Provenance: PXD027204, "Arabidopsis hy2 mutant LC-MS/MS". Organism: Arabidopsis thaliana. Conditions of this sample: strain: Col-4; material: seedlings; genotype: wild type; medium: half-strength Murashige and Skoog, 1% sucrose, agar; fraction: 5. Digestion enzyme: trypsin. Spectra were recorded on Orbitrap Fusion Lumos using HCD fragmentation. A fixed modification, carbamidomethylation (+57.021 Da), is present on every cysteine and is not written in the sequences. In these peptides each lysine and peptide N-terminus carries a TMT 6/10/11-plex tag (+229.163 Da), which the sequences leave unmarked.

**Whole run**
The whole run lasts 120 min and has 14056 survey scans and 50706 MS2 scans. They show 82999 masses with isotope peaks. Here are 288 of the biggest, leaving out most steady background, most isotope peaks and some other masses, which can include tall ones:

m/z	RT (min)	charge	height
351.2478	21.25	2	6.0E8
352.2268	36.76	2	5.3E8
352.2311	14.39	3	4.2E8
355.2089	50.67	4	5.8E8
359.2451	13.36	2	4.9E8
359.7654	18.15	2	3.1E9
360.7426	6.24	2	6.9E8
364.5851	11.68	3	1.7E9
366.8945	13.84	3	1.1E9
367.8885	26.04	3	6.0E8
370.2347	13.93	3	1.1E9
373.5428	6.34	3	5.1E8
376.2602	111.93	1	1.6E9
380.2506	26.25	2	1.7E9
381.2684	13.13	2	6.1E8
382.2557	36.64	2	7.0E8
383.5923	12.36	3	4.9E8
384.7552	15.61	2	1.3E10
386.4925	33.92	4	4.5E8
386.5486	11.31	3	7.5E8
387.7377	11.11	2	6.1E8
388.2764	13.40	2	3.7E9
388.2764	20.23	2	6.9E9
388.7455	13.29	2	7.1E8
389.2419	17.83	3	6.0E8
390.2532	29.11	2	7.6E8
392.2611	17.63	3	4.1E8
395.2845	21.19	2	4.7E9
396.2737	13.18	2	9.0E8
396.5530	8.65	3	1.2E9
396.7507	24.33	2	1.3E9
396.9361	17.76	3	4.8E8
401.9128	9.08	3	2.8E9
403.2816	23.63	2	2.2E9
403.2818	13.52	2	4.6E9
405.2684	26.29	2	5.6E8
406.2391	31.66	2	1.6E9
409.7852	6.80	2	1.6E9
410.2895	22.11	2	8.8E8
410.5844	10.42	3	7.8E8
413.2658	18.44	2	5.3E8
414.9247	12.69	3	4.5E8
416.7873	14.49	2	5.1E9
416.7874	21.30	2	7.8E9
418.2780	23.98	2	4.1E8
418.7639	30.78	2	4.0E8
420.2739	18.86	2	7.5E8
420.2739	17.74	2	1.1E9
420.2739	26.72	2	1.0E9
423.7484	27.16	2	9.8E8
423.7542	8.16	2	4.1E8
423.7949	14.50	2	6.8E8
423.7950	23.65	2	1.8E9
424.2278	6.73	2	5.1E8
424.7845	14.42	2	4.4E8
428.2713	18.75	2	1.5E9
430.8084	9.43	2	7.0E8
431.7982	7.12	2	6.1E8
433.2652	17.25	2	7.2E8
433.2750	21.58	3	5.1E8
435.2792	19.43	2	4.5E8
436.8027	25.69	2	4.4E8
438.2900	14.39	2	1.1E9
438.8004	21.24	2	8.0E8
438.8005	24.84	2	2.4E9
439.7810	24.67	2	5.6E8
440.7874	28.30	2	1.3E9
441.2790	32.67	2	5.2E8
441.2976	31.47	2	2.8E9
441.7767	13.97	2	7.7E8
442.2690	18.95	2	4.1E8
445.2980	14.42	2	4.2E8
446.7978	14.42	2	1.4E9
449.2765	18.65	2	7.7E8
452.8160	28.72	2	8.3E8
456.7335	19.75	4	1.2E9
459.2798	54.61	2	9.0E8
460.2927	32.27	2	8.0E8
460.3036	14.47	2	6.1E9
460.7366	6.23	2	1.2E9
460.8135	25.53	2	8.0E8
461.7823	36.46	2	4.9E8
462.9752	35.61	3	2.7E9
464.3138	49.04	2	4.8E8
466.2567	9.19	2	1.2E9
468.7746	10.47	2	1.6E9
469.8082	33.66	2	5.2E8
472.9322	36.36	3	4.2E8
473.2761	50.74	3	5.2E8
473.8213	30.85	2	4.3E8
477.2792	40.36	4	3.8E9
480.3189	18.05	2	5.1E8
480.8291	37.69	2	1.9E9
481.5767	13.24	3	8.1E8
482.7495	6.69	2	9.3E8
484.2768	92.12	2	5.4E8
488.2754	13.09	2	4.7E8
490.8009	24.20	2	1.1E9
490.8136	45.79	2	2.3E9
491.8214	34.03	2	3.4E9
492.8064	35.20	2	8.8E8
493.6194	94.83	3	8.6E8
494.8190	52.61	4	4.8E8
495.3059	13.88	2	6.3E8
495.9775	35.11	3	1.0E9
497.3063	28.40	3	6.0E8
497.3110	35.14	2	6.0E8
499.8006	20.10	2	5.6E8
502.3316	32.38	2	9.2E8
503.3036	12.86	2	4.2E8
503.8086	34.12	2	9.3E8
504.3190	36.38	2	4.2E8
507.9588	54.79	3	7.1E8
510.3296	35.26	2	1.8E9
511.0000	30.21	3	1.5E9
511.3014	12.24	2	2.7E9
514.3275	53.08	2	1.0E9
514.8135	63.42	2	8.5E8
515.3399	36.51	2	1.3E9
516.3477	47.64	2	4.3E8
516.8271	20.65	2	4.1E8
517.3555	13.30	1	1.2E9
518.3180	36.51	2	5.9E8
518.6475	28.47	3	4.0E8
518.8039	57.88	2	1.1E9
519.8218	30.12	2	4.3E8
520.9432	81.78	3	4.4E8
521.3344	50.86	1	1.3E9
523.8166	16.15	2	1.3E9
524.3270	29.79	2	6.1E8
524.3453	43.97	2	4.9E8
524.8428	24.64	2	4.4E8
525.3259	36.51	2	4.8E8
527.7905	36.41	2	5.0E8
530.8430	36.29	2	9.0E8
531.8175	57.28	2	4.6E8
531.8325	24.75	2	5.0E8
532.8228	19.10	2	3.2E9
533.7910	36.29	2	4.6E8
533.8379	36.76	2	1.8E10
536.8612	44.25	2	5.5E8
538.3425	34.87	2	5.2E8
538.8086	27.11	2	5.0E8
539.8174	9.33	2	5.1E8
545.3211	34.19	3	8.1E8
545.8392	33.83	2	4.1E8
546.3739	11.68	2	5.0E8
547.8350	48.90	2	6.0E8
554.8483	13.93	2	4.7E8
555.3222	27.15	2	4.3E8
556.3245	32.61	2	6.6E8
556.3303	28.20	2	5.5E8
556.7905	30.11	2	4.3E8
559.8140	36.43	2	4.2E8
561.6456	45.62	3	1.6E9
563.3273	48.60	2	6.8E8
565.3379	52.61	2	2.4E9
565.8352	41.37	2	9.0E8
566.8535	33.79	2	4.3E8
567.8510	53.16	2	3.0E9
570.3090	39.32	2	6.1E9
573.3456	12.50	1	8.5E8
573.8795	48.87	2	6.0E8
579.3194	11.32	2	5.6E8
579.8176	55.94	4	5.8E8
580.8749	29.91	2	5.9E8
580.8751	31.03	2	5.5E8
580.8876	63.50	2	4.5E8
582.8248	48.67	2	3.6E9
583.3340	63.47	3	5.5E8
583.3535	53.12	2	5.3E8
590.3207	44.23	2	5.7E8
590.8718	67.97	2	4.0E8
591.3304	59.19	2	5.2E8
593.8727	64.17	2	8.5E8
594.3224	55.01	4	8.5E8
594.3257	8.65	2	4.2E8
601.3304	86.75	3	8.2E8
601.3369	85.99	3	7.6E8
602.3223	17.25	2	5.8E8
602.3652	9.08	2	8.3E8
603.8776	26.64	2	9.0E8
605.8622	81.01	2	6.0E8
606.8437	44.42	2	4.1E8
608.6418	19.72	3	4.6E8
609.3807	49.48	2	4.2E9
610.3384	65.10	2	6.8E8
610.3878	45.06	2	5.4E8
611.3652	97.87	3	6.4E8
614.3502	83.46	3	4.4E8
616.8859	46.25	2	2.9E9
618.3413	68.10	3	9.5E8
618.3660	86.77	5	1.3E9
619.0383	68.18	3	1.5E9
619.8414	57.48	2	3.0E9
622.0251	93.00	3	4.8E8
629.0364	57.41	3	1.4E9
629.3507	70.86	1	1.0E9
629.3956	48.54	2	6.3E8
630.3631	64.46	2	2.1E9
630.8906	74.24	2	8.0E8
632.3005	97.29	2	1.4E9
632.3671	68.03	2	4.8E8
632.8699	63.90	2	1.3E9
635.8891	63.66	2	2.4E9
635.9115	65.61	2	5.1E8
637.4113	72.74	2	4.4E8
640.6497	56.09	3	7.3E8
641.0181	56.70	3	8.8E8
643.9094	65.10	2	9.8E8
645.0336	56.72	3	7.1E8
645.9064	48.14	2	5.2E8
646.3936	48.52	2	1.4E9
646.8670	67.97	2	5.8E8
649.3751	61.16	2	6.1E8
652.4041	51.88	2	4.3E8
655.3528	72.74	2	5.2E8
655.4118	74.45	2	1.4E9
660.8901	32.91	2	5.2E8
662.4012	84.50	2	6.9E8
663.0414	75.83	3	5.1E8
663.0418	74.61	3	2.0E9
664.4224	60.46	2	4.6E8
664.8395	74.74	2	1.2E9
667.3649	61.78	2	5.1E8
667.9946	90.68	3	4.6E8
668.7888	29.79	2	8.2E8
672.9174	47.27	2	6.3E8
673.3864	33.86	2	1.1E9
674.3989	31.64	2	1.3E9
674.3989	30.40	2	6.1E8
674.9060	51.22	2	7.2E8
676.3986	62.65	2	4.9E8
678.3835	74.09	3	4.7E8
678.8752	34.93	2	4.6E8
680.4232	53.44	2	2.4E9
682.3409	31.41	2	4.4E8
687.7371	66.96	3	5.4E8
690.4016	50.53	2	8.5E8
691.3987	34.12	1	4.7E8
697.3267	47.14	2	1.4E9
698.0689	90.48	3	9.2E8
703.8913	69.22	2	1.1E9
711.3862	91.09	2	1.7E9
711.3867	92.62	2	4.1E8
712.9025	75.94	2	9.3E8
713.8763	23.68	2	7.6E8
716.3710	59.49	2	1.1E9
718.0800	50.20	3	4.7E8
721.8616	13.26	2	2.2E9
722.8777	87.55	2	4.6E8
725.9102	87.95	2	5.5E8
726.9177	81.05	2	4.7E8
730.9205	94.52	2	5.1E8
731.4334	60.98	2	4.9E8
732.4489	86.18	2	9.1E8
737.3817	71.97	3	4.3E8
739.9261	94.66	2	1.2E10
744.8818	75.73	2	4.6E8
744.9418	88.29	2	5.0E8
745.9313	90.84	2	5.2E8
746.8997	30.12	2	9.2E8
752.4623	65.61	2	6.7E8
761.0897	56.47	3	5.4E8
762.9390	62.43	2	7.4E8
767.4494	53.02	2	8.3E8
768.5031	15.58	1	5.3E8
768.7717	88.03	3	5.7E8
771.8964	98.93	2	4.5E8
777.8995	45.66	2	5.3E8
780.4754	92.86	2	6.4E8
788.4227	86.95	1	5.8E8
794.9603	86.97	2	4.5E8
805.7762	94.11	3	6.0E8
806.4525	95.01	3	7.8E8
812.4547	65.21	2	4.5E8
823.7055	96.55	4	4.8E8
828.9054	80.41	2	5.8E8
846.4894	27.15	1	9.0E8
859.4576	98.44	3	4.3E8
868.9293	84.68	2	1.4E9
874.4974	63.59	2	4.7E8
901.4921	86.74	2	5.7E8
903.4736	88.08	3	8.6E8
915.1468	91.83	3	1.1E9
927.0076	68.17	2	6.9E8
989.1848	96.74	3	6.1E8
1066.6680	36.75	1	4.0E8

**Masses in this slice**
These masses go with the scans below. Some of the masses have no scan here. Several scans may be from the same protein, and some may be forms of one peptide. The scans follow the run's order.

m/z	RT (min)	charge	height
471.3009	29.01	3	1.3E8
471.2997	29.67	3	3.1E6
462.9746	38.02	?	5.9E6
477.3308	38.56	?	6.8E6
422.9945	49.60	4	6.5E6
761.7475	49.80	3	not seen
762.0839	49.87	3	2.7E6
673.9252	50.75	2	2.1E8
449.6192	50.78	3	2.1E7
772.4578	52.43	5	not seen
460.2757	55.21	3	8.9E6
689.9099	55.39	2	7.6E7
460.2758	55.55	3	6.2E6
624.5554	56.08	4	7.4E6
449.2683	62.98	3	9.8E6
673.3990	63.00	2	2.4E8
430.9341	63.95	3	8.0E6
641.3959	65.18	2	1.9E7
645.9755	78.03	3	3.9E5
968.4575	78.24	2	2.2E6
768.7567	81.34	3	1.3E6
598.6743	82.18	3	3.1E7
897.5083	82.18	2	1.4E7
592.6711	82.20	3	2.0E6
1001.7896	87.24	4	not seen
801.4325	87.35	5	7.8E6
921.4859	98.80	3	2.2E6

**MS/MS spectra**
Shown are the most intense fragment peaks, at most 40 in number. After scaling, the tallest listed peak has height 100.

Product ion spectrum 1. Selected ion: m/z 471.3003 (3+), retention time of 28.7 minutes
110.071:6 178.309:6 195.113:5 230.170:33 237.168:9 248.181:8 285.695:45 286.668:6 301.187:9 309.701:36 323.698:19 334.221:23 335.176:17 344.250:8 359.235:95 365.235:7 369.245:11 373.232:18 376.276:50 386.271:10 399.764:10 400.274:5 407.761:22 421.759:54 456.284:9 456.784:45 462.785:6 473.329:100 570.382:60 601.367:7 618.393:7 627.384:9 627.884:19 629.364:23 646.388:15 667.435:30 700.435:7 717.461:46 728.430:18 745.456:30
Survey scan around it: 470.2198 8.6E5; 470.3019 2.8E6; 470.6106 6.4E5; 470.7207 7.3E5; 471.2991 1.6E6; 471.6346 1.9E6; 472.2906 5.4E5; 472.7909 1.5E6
Suggested sequence: RPYVPPPK
P(correct): 99%
Protein: Protein TIC 62, chloroplastic (TIC62, Q8H0U5)
Fragment assignments: 376.276 y1; 473.329 y2; 237.168 y2 2+; 570.382 y3; 285.695 y3 2+; 667.435 y4; 334.221 y4 2+; 386.271 b1; 646.388 b3; 323.698 b3 2+; 745.456 b4; 373.232 b4 2+; 421.759 b5 2+; 629.364 b3-NH3; 728.430 b4-NH3; 618.393 a3; 717.461 a4; 195.113 internal PP; 230.170 cleaved tag

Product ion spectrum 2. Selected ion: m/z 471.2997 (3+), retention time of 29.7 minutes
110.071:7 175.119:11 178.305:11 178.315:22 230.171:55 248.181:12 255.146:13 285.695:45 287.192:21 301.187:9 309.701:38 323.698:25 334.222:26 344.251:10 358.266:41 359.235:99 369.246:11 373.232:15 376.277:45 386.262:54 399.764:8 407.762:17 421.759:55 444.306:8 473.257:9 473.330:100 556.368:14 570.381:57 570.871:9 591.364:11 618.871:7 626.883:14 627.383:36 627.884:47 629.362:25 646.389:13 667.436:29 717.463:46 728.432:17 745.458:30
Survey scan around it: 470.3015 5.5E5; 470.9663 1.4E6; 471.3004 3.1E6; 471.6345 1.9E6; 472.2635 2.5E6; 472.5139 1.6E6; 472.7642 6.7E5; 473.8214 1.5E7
Same precursor as scan 1. Recurring here: that scan's b4 2+, b5 2+, y1, y2, y3, y3 2+, y4 and y4 2+.
Suggested sequence: RPYVPPPK
P(correct): 99%
Protein: Protein TIC 62, chloroplastic (TIC62, Q8H0U5)
Fragment assignments: 376.277 y1; 473.330 y2; 570.381 y3; 285.695 y3 2+; 667.436 y4; 334.222 y4 2+; 646.389 b3; 323.698 b3 2+; 745.458 b4; 373.232 b4 2+; 421.759 b5 2+; 358.266 y1-H2O; 629.362 b3-NH3; 728.432 b4-NH3; 717.463 a4; 230.171 cleaved tag

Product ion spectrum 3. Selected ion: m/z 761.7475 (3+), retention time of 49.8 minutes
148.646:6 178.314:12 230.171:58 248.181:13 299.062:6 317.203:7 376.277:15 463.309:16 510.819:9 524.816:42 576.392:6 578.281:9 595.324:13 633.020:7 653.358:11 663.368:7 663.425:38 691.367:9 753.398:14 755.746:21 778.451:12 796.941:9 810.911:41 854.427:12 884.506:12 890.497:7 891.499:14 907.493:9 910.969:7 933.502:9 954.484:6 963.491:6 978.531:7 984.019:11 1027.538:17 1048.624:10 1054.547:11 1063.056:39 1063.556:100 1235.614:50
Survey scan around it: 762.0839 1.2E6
Suggested sequence: STCIKPCAEDSLSK
P(correct): 99%
Protein: Fructokinase-like 2, chloroplastic (FLN2, F4I0K2)
Fragment assignments: 376.277 y1; 463.309 y2; 576.392 y3; 663.425 y4; 778.451 y5; 907.493 y6; 978.531 y7; 1235.614 y9; 796.941 y10 2+; 933.502 y12 2+; 984.019 y13 2+; 317.203 b1; 578.281 b3; 691.367 b4; 1048.624 b5; 524.816 b5 2+; 653.358 b7 2+; 753.398 b9 2+; 810.911 b10 2+; 854.427 b11 2+; 910.969 b12 2+; 954.484 b13 2+; 663.368 a4; 755.746 precursor-H2O 3+; 230.171 cleaved tag

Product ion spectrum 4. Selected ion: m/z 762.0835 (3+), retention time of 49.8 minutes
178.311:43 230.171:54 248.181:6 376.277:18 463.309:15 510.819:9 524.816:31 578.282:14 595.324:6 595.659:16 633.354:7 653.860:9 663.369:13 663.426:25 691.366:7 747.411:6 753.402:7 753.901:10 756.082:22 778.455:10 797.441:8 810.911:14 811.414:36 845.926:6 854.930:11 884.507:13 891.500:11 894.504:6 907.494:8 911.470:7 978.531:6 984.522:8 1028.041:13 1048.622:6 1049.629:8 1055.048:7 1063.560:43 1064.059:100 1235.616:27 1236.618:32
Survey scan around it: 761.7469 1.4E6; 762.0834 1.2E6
Suggested sequence: STCIKPCAEDSLSK isolated at M+1
P(correct): 99%
Protein: Fructokinase-like 2, chloroplastic (FLN2, F4I0K2)
Fragment assignments: 376.277 y1; 463.309 y2; 663.426 y4; 778.455 y5; 907.494 y6; 978.531 y7; 1235.616 y9; 578.282 b3; 691.366 b4; 1048.622 b5; 524.816 b5 2+; 753.402 b9 2+; 810.911 b10 2+; 663.369 a4; 230.171 cleaved tag; 753.901 b9 2+ 13C; 811.414 b10 2+ 13C; 1049.629 b5 13C; 1236.618 y9 13C

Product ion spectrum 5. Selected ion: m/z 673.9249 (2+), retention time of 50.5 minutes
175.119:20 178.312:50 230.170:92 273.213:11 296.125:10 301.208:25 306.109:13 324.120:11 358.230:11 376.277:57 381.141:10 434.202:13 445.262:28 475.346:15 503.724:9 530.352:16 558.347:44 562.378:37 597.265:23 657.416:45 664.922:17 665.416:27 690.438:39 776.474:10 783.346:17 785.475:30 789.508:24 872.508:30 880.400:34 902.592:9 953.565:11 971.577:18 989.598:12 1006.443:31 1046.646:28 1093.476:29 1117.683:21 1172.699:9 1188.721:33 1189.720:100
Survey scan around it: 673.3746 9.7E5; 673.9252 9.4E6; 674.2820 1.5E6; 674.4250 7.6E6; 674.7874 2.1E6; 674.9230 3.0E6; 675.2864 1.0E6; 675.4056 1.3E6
Suggested sequence: AGSLVQSVK
P(correct): 99%
Protein: Protein TIC 62, chloroplastic (TIC62, Q8H0U5)
Fragment assignments: 376.277 y1; 475.346 y2; 562.378 y3; 690.438 y4; 789.508 y5; 902.592 y6; 1046.646 y8; 301.208 b1; 358.230 b2; 445.262 b3; 558.347 b4; 657.416 b5; 785.475 b6; 872.508 b7; 971.577 b8; 953.565 b8-H2O; 273.213 a1; 530.352 a4; 664.922 precursor-H2O 2+; 665.416 precursor-NH3 2+; 230.170 cleaved tag

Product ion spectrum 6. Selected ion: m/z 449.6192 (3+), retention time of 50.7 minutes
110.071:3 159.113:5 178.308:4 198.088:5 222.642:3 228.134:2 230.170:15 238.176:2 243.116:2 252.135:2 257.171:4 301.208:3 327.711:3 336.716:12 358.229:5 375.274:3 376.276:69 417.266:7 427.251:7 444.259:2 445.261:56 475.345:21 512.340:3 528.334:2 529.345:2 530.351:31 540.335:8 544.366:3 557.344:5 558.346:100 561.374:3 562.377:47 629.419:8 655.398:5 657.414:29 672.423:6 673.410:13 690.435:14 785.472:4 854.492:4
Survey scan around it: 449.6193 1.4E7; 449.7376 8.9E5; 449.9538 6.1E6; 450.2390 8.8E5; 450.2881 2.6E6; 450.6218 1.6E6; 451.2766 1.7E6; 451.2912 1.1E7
The same neutral mass as scan 5, at another charge and at about the same time. The peaks in common include that scan's b3, b4, b5, b6, y1, y2, y3 and y4.
Suggested sequence: AGSLVQSVK
P(correct): 99%
Protein: Protein TIC 62, chloroplastic (TIC62, Q8H0U5)
Fragment assignments: 376.276 y1; 475.345 y2; 238.176 y2 2+; 562.377 y3; 690.435 y4; 301.208 b1; 358.229 b2; 445.261 b3; 558.346 b4; 657.414 b5; 785.472 b6; 544.366 y3-H2O; 672.423 y4-H2O; 673.410 y4-NH3; 336.716 y4-H2O 2+; 427.251 b3-H2O; 540.335 b4-H2O; 854.492 b7-H2O; 417.266 a3; 530.351 a4; 629.419 a5; 228.134 internal VQ; 230.170 cleaved tag

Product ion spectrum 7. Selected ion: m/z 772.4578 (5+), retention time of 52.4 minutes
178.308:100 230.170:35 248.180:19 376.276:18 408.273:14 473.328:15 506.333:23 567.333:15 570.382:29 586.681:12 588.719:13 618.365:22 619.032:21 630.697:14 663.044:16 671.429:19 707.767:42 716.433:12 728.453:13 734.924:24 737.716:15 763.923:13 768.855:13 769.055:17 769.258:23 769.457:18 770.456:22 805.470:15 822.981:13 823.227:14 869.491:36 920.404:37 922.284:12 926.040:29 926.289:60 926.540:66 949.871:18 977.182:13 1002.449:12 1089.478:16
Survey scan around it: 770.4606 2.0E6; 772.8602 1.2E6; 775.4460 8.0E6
Suggested sequence: EVKPVPTKPVTQEPTAPKEDEAPPK
P(correct): 90%
Protein: Protein TIC 62, chloroplastic (TIC62, Q8H0U5)
Fragment assignments: 376.276 y1; 473.328 y2; 570.382 y3; 770.456 y5; 734.924 y9 2+; 869.491 y12 2+; 949.871 y20 3+; 408.273 b3 2+; 506.333 b5 2+; 707.767 b13 3+; 768.855 precursor-H2O 5+; 769.055 precursor-NH3 5+; 230.170 cleaved tag; 769.258 precursor-NH3 5+ 13C; 769.457 precursor-NH3 5+ 13C2

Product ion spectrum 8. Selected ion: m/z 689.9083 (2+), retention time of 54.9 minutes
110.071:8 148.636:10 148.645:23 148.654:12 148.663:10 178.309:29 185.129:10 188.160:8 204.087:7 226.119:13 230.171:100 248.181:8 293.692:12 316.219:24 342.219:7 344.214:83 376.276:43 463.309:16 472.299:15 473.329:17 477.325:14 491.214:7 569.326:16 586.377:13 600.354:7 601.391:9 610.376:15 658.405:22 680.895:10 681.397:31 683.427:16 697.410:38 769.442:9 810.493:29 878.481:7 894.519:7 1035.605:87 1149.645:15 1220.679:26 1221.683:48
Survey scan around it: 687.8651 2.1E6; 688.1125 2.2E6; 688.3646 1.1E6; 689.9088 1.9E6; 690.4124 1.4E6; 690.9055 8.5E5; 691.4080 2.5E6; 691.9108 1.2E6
Suggested sequence: NPQLSFSK
P(correct): 99%
Protein: Protein TIC 62, chloroplastic (TIC62, Q8H0U5)
Fragment assignments: 376.276 y1; 463.309 y2; 610.376 y3; 697.410 y4; 810.493 y5; 1035.605 y7; 344.214 b1; 569.326 b3; 769.442 b5; 316.219 a1; 681.397 precursor-NH3 2+; 226.119 internal PQ; 230.171 cleaved tag

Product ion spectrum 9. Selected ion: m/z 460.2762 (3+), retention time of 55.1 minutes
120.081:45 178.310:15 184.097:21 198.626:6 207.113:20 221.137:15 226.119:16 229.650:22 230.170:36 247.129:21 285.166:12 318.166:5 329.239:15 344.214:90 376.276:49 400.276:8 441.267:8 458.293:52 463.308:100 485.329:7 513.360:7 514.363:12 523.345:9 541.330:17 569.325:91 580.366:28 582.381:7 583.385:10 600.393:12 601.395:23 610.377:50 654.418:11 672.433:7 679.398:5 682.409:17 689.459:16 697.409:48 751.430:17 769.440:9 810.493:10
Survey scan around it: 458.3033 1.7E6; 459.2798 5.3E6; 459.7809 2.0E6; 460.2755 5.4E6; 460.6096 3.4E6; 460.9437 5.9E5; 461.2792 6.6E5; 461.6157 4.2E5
Same neutral mass as scan 8, in a different charge state and at about the same time. The peaks in common include scan 8's b1, b3, b5, y1, y2, y3, y4 and y5.
Suggested sequence: NPQLSFSK
P(correct): 99%
Protein: Protein TIC 62, chloroplastic (TIC62, Q8H0U5)
Fragment assignments: 376.276 y1; 463.308 y2; 610.377 y3; 697.409 y4; 810.493 y5; 344.214 b1; 441.267 b2; 569.325 b3; 682.409 b4; 769.440 b5; 679.398 y4-H2O; 751.430 b5-H2O; 541.330 a3; 654.418 a4; 226.119 internal PQ; 120.081 immonium F; 230.170 cleaved tag

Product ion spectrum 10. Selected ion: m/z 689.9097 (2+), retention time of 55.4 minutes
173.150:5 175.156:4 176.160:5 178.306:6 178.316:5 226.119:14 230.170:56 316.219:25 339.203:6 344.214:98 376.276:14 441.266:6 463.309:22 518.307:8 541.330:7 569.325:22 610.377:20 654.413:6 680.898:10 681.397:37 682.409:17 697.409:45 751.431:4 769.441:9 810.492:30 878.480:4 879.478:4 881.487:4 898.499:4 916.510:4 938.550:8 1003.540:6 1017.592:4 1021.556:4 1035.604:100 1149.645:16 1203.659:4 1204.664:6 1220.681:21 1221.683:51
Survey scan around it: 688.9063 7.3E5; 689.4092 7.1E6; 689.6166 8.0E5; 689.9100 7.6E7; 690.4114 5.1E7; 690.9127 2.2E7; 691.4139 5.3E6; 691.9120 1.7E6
The same neutral mass as scan 9, in a different charge state and at about the same time. The peaks in common include that scan's b3, b4, b5, y1, y2, y3, y4 and y5.
Suggested sequence: NPQLSFSK
P(correct): 99%
Protein: Protein TIC 62, chloroplastic (TIC62, Q8H0U5)
Fragment assignments: 376.276 y1; 463.309 y2; 610.377 y3; 697.409 y4; 810.492 y5; 938.550 y6; 1035.604 y7; 518.307 y7 2+; 344.214 b1; 441.266 b2; 569.325 b3; 682.409 b4; 769.441 b5; 916.510 b6; 1003.540 b7; 1017.592 y7-H2O; 751.431 b5-H2O; 898.499 b6-H2O; 316.219 a1; 541.330 a3; 654.413 a4; 680.898 precursor-H2O 2+; 681.397 precursor-NH3 2+; 226.119 internal PQ; 339.203 internal PQL; 230.170 cleaved tag

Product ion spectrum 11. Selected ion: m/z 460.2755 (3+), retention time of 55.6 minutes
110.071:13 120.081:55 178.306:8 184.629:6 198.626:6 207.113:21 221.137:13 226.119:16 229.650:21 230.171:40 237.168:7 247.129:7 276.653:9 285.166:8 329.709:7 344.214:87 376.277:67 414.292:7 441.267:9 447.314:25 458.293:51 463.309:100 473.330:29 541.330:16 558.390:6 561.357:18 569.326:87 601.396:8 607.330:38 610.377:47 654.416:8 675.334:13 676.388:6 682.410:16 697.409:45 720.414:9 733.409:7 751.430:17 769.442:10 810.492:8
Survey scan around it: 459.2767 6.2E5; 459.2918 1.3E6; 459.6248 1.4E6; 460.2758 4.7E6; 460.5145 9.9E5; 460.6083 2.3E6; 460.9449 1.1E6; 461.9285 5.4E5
Same neutral mass as scan 10, at another charge and at about the same time. Shared peaks include scan 10's b3, b4, b5, y1, y2, y3, y4 and y5.
Suggested sequence: NPQLSFSK
P(correct): 99%
Protein: Protein TIC 62, chloroplastic (TIC62, Q8H0U5)
Fragment assignments: 376.277 y1; 463.309 y2; 610.377 y3; 697.409 y4; 810.492 y5; 344.214 b1; 441.267 b2; 569.326 b3; 682.410 b4; 769.442 b5; 751.430 b5-H2O; 541.330 a3; 654.416 a4; 226.119 internal PQ; 120.081 immonium F; 230.171 cleaved tag

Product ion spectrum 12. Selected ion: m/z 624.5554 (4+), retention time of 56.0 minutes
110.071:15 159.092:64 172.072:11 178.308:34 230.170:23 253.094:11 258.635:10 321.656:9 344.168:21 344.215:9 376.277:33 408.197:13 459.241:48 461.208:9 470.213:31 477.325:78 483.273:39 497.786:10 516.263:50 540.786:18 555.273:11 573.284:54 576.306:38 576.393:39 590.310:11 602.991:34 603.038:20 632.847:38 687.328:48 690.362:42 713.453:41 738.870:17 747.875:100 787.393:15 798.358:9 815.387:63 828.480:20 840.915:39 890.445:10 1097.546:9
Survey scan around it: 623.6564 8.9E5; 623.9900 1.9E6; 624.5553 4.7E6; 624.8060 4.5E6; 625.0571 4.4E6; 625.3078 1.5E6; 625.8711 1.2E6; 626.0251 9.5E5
Suggested sequence: GGN[Deamidated]GGNQWDDLADHDHVTK
P(correct): 98%
Protein: Jacalin-related lectin 4 (JAL4, Q9LQ31)
Fragment assignments: 376.277 y1; 477.325 y2; 576.393 y3; 713.453 y4; 828.480 y5; 483.273 y6 2+; 540.786 y7 2+; 576.306 y8 2+; 632.847 y9 2+; 690.362 y10 2+; 747.875 y11 2+; 840.915 y12 2+; 344.215 b2; 459.241 b3; 516.263 b4; 573.284 b5; 687.328 b6; 815.387 b7; 738.870 y11-H2O 2+; 555.273 b5-H2O; 798.358 b7-NH3; 787.393 a7; 172.072 internal GN; 253.094 internal DH; 110.071 immonium H; 159.092 immonium W; 230.170 cleaved tag

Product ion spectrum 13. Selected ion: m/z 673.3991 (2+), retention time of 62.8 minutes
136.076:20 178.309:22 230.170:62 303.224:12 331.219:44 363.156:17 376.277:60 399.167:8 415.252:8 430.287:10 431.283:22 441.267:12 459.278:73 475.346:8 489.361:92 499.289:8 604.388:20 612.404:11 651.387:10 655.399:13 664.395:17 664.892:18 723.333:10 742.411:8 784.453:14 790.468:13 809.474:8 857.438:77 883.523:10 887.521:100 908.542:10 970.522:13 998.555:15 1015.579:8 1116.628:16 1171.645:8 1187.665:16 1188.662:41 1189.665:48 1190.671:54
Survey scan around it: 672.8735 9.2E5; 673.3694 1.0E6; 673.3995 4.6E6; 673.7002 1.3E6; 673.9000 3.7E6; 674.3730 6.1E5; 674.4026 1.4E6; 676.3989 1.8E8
Suggested sequence: TQPWDIK
P(correct): 99%
Protein: Large ribosomal subunit protein cL38 (PSRP6, Q9FKP0)
Fragment assignments: 376.277 y1; 489.361 y2; 604.388 y3; 790.468 y4; 887.521 y5; 1015.579 y6; 331.219 b1; 459.278 b2; 742.411 b4; 857.438 b5; 970.522 b6; 998.555 y6-NH3; 499.289 y6-H2O 2+; 441.267 b2-H2O; 303.224 a1; 431.283 a2; 664.395 precursor-H2O 2+; 664.892 precursor-NH3 2+; 399.167 internal PWD; 230.170 cleaved tag

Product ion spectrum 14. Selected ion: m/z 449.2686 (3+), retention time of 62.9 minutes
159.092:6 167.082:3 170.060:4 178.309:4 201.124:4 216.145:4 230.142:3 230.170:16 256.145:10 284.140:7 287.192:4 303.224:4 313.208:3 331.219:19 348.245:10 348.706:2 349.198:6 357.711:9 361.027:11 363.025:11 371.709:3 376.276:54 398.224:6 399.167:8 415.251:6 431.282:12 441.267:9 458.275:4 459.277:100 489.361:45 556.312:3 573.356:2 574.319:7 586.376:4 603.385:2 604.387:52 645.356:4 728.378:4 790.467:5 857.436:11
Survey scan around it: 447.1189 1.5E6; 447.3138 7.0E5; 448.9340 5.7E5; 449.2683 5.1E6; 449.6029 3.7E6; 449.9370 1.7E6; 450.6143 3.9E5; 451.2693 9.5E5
Same neutral mass as scan 13, in a different charge state and at about the same time. Recurring here: that scan's b1, b2, b5, y1, y2, y3 and y4.
Suggested sequence: TQPWDIK
P(correct): 99%
Protein: Large ribosomal subunit protein cL38 (PSRP6, Q9FKP0)
Fragment assignments: 376.276 y1; 489.361 y2; 604.387 y3; 790.467 y4; 331.219 b1; 459.277 b2; 857.436 b5; 586.376 y3-H2O; 441.267 b2-H2O; 303.224 a1; 431.282 a2; 256.145 internal PW-CO; 284.140 internal PW; 399.167 internal PWD; 159.092 immonium W; 230.170 cleaved tag

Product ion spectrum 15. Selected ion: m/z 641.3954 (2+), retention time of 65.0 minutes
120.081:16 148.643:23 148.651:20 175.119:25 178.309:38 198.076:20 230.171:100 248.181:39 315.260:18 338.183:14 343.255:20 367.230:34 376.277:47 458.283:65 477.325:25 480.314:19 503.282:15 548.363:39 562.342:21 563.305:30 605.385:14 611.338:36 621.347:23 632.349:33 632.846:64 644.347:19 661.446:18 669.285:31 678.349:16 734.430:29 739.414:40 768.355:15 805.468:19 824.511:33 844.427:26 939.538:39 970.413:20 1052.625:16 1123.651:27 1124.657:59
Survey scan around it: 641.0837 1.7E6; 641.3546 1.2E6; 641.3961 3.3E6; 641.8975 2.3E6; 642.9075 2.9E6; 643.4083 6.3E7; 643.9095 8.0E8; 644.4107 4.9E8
Suggested sequence: IDYLATK
P(correct): 95%
Protein: Protein TIC 62, chloroplastic (TIC62, Q8H0U5)
Fragment assignments: 376.277 y1; 477.325 y2; 548.363 y3; 661.446 y4; 824.511 y5; 939.538 y6; 343.255 b1; 458.283 b2; 621.347 b3; 734.430 b4; 805.468 b5; 315.260 a1; 230.171 cleaved tag

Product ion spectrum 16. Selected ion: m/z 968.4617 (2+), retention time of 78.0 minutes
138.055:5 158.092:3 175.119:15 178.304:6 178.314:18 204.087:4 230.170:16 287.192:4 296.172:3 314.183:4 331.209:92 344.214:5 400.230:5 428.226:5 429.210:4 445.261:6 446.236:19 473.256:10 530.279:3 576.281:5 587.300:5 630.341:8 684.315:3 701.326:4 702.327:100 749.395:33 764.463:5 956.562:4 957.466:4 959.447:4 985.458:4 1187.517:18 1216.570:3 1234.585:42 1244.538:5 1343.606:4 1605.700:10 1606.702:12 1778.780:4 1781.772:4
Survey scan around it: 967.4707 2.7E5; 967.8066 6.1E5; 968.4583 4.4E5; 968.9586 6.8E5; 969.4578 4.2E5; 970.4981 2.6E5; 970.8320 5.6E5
Suggested sequence: GGEGGDPWSDGVFN[Deamidated]GVR
P(correct): 99%
Protein: Jacalin-related lectin 4 (JAL4, Q9LQ31)
Fragment assignments: 175.119 y1; 331.209 y3; 446.236 y4; 749.395 y7; 1234.585 y11; 287.192 b1; 344.214 b2; 473.256 b3; 530.279 b4; 587.300 b5; 702.327 b6; 985.458 b8; 1187.517 b10; 1244.538 b11; 1343.606 b12; 1605.700 b14; 158.092 y1-NH3; 314.183 y3-NH3; 428.226 y4-H2O; 429.210 y4-NH3; 576.281 y5-NH3; 1216.570 y11-H2O; 684.315 b6-H2O; 445.261 a3; 957.466 a8; 959.447 precursor-H2O 2+; 230.170 cleaved tag; 1606.702 b14 13C

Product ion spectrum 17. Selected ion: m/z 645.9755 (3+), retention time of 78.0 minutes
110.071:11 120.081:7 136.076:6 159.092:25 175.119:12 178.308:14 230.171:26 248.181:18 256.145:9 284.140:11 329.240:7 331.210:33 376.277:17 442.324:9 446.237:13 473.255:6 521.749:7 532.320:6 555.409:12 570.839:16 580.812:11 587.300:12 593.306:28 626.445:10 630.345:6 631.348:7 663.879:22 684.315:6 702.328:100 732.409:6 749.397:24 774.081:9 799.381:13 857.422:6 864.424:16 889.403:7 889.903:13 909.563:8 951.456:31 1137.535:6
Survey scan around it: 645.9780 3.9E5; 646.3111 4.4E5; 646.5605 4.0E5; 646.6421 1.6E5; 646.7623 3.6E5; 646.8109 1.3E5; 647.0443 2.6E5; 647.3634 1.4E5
Same neutral mass as scan 16, at another charge and at about the same time. The peaks in common include scan 16's b3, b5, b6, y1, y3, y4 and y7.
Suggested sequence: GGEGGDPWSDGVFN[Deamidated]GVR
P(correct): 99%
Protein: Jacalin-related lectin 4 (JAL4, Q9LQ31)
Fragment assignments: 175.119 y1; 331.210 y3; 446.237 y4; 593.306 y5; 749.397 y7; 864.424 y8; 951.456 y9; 1137.535 y10; 473.255 b3; 587.300 b5; 702.328 b6; 799.381 b7; 684.315 b6-H2O; 256.145 internal PW-CO; 284.140 internal PW; 120.081 immonium F; 159.092 immonium W; 230.171 cleaved tag

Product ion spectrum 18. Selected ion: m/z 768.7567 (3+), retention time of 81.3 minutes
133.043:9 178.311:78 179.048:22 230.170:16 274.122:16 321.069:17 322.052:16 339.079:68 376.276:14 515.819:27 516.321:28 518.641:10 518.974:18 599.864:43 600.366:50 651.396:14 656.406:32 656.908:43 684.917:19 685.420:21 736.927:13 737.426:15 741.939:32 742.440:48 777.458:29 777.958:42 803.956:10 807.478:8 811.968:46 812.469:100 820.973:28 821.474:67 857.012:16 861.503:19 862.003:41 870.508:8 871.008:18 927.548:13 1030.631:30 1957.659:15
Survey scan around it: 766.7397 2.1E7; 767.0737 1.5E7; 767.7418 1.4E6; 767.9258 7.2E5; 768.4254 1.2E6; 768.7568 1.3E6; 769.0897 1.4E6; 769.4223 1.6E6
Suggested sequence: KDSIQPALGNASVIICC
P(correct): 99%
Protein: Protein TIC 62, chloroplastic (TIC62, Q8H0U5)
Fragment assignments: 179.048 y1; 339.079 y2; 1030.631 b5; 515.819 b5 2+; 599.864 b7 2+; 656.406 b8 2+; 684.917 b9 2+; 741.939 b10 2+; 777.458 b11 2+; 820.973 b12 2+; 870.508 b13 2+; 321.069 y2-H2O; 811.968 b12-H2O 2+; 861.503 b13-H2O 2+; 274.122 internal IC; 133.043 immonium C(cam); 230.170 cleaved tag; 516.321 b5 2+ 13C; 600.366 b7 2+ 13C; 656.908 b8 2+ 13C; 685.420 b9 2+ 13C; 742.440 b10 2+ 13C; 777.958 b11 2+ 13C

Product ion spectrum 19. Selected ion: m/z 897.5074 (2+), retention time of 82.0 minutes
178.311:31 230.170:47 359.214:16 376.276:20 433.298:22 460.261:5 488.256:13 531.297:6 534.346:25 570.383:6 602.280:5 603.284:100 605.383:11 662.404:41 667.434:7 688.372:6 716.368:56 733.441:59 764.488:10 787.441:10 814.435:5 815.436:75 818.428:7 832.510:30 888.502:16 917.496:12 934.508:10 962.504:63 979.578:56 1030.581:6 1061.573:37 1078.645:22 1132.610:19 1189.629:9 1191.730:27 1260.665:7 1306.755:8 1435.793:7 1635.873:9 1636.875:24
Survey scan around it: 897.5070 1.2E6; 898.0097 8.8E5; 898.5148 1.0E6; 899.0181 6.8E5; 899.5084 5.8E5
Suggested sequence: EEDLVFVAGATGK
P(correct): 99%
Protein: Protein TIC 62, chloroplastic (TIC62, Q8H0U5)
Fragment assignments: 376.276 y1; 433.298 y2; 534.346 y3; 605.383 y4; 662.404 y5; 733.441 y6; 832.510 y7; 979.578 y8; 1078.645 y9; 1191.730 y10; 1306.755 y11; 1435.793 y12; 359.214 b1; 488.256 b2; 603.284 b3; 716.368 b4; 815.436 b5; 962.504 b6; 1061.573 b7; 1132.610 b8; 1189.629 b9; 1260.665 b10; 460.261 a2; 688.372 a4; 787.441 a5; 934.508 a6; 888.502 precursor-H2O 2+; 230.170 cleaved tag

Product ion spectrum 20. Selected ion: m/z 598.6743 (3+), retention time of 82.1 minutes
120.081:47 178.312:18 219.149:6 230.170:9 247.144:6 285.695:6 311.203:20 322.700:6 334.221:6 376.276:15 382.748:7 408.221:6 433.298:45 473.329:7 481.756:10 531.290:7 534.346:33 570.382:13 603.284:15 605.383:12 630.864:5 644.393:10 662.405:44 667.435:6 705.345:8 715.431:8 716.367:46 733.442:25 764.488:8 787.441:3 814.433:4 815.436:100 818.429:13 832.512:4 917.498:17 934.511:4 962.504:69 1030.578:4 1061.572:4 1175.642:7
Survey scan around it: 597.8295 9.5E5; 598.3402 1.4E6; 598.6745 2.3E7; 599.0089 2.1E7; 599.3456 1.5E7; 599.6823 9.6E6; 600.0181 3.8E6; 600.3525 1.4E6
The same neutral mass as scan 19, at another charge and at about the same time. Shared peaks include that scan's b7, y1, y2, y3, y4, y5, y6 and y7.
Suggested sequence: EEDLVFVAGATGK
P(correct): 99%
Protein: Protein TIC 62, chloroplastic (TIC62, Q8H0U5)
Fragment assignments: 376.276 y1; 433.298 y2; 534.346 y3; 605.383 y4; 662.405 y5; 733.442 y6; 832.512 y7; 603.284 b3; 716.367 b4; 815.436 b5; 962.504 b6; 1061.572 b7; 644.393 y5-H2O; 322.700 y5-H2O 2+; 715.431 y6-H2O; 787.441 a5; 934.511 a6; 219.149 internal VF-CO; 247.144 internal VF; 120.081 immonium F; 230.170 cleaved tag
Probable second peptide in the scan: LDSCLVIPPPPK [z=3] - 473.329 y2; 570.382 y3; 667.435 y4; 705.345 b4; 764.488 y5; 818.429 b5; 917.498 b6; 1030.578 b7

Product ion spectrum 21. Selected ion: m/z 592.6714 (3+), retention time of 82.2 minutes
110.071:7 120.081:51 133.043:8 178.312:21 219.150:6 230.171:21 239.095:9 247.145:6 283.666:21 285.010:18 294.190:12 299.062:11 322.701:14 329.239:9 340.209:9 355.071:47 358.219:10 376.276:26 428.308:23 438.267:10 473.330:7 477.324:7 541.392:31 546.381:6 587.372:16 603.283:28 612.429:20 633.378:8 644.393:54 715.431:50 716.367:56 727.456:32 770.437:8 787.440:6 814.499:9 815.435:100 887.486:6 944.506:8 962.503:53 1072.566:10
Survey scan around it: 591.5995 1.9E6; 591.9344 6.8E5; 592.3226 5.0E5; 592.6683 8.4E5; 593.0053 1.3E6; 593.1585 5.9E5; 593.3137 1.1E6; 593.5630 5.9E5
Relative to scan 19, the neutral mass is about 18.01 Da lighter. Recurring here: that scan's b3, b4, b5, b6 and y1. Moved by the same mass: that scan's y4 to 587.372, y5 to 644.393, y6 to 715.431, y7 to 814.499.
Suggested sequence: EEDLVFVAGAT[Dehydrated]GK
P(correct): 85%
Protein: Protein TIC 62, chloroplastic (TIC62, Q8H0U5)
Fragment assignments: 376.276 y1; 587.372 y4; 294.190 y4 2+; 644.393 y5; 322.701 y5 2+; 715.431 y6; 358.219 y6 2+; 814.499 y7; 603.283 b3; 716.367 b4; 815.435 b5; 962.503 b6; 787.440 a5; 219.150 internal VF-CO; 247.145 internal VF; 120.081 immonium F; 230.171 cleaved tag

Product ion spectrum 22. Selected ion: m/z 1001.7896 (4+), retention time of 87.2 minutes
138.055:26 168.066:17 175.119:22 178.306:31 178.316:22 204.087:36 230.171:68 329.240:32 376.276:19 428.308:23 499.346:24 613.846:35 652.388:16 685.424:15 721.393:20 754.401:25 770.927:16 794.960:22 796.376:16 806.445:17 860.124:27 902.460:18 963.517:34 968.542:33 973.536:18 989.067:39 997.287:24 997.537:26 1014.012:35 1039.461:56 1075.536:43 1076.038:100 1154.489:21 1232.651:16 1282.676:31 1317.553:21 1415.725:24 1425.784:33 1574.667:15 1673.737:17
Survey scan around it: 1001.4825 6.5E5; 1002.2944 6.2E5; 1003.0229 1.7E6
Suggested sequence: FVYDKDSQVAEGNDHGKPTLLGYEEFK isolated at M+1
P(correct): 90%
Protein: Jacalin-related lectin 4 (JAL4, Q9LQ31)
Fragment assignments: 376.276 y1; 652.388 y3; 1425.784 y10; 989.067 y13 2+; 754.401 b4; 613.846 b6 2+; 721.393 b8 2+; 770.927 b9 2+; 806.445 b10 2+; 1014.012 b14 2+; 860.124 b17 3+; 997.287 precursor-NH3 4+; 230.171 cleaved tag; 997.537 precursor-NH3 4+ 13C

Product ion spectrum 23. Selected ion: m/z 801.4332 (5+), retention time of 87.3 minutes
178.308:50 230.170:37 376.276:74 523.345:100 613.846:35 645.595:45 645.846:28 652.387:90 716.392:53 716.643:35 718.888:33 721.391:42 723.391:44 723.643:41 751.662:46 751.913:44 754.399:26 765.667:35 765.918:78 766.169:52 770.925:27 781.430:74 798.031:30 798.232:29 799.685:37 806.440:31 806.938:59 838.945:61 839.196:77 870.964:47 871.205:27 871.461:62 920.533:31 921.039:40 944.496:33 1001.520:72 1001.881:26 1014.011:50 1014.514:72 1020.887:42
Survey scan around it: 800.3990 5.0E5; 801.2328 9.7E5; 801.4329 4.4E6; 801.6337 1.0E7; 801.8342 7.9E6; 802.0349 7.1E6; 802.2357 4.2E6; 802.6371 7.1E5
Suggested sequence: FVYDKDSQVAEGNDHGKPTLLGYEEFK
P(correct): 99%
Protein: Jacalin-related lectin 4 (JAL4, Q9LQ31)
Fragment assignments: 376.276 y1; 523.345 y2; 652.387 y3; 781.430 y4; 944.496 y5; 1001.520 y6; 920.533 y12 2+; 754.399 b4; 613.846 b6 2+; 721.391 b8 2+; 770.925 b9 2+; 806.440 b10 2+; 870.964 b11 2+; 1014.011 b14 2+; 798.031 precursor-NH3 5+; 230.170 cleaved tag; 798.232 precursor-NH3 5+ 13C; 806.938 b10 2+ 13C; 871.461 b11 2+ 13C; 921.039 y12 2+ 13C; 1014.514 b14 2+ 13C

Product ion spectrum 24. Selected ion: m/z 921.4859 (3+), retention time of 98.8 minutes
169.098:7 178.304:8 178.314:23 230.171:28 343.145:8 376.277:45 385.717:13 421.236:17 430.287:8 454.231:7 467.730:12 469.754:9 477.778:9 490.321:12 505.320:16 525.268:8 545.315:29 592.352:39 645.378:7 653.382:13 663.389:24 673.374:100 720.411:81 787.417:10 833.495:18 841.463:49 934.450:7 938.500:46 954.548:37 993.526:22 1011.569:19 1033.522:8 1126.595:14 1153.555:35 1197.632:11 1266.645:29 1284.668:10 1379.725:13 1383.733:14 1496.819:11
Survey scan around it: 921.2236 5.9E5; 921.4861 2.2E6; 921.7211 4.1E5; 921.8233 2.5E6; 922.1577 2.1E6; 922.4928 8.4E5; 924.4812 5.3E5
Suggested sequence: DSIQPALGN[Deamidated]ASVIICCIGASEK
P(correct): 99%
Protein: Protein TIC 62, chloroplastic (TIC62, Q8H0U5)
Fragment assignments: 376.277 y1; 505.320 y2; 592.352 y3; 663.389 y4; 720.411 y5; 833.495 y6; 993.526 y7; 1153.555 y8; 1266.645 y9; 1379.725 y10; 545.315 b3; 673.374 b4; 841.463 b6; 954.548 b7; 1011.569 b8; 1126.595 b9; 1197.632 b10; 1284.668 b11; 1383.733 b12; 1496.819 b13; 645.378 y4-H2O; 169.098 internal PA; 454.231 internal PALGN[Deamidated]; 525.268 internal PALGN[Deamidated]A; 230.171 cleaved tag

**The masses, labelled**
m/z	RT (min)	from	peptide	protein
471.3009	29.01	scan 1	RPYVPPPK	TIC62
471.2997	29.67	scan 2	RPYVPPPK	TIC62
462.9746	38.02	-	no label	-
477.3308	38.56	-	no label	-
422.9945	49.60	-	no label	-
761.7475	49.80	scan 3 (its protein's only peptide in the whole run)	STCIKPCAEDSLSK	FLN2 (rests on one peptide)
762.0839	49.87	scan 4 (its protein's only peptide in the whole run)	STCIKPCAEDSLSK isolated at M+1	FLN2 (rests on one peptide)
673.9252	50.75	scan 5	AGSLVQSVK	TIC62
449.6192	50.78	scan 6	AGSLVQSVK	TIC62
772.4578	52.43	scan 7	EVKPVPTKPVTQEPTAPKEDEAPPK	TIC62
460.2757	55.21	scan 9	NPQLSFSK	TIC62
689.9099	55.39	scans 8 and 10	NPQLSFSK	TIC62
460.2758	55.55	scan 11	NPQLSFSK	TIC62
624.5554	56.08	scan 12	GGN[Deamidated]GGNQWDDLADHDHVTK	JAL4
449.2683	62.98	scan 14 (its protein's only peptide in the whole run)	TQPWDIK	PSRP6 (rests on one peptide)
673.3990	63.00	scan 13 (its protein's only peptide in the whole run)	TQPWDIK	PSRP6 (rests on one peptide)
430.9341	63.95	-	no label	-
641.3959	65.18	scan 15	IDYLATK	TIC62
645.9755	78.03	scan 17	GGEGGDPWSDGVFN[Deamidated]GVR	JAL4
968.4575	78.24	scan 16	GGEGGDPWSDGVFN[Deamidated]GVR	JAL4
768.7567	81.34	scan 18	KDSIQPALGNASVIICC	TIC62
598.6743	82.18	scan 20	EEDLVFVAGATGK	TIC62
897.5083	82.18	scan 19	EEDLVFVAGATGK	TIC62
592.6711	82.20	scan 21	EEDLVFVAGAT[Dehydrated]GK	TIC62
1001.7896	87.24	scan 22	FVYDKDSQVAEGNDHGKPTLLGYEEFK isolated at M+1	JAL4
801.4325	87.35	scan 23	FVYDKDSQVAEGNDHGKPTLLGYEEFK	JAL4
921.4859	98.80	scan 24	DSIQPALGN[Deamidated]ASVIICCIGASEK	TIC62

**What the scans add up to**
- Scans 1, 2, 5, 6, 7, 8, 9, 10, 11, 15, 18, 19, 20, 21 and 24: 8 peptides of Protein TIC 62, chloroplastic (TIC62, Q8H0U5). These scans cover residues 80-92, 118-126, 153-175, 186-192, 297-304, 330-337 and 344-368 of its 641 residues.
- Scans 12, 16, 17, 22 and 23: 3 peptides of Jacalin-related lectin 4 (JAL4, Q9LQ31). These scans cover residues 314-332, 608-624 and 640-666 of its 745 residues.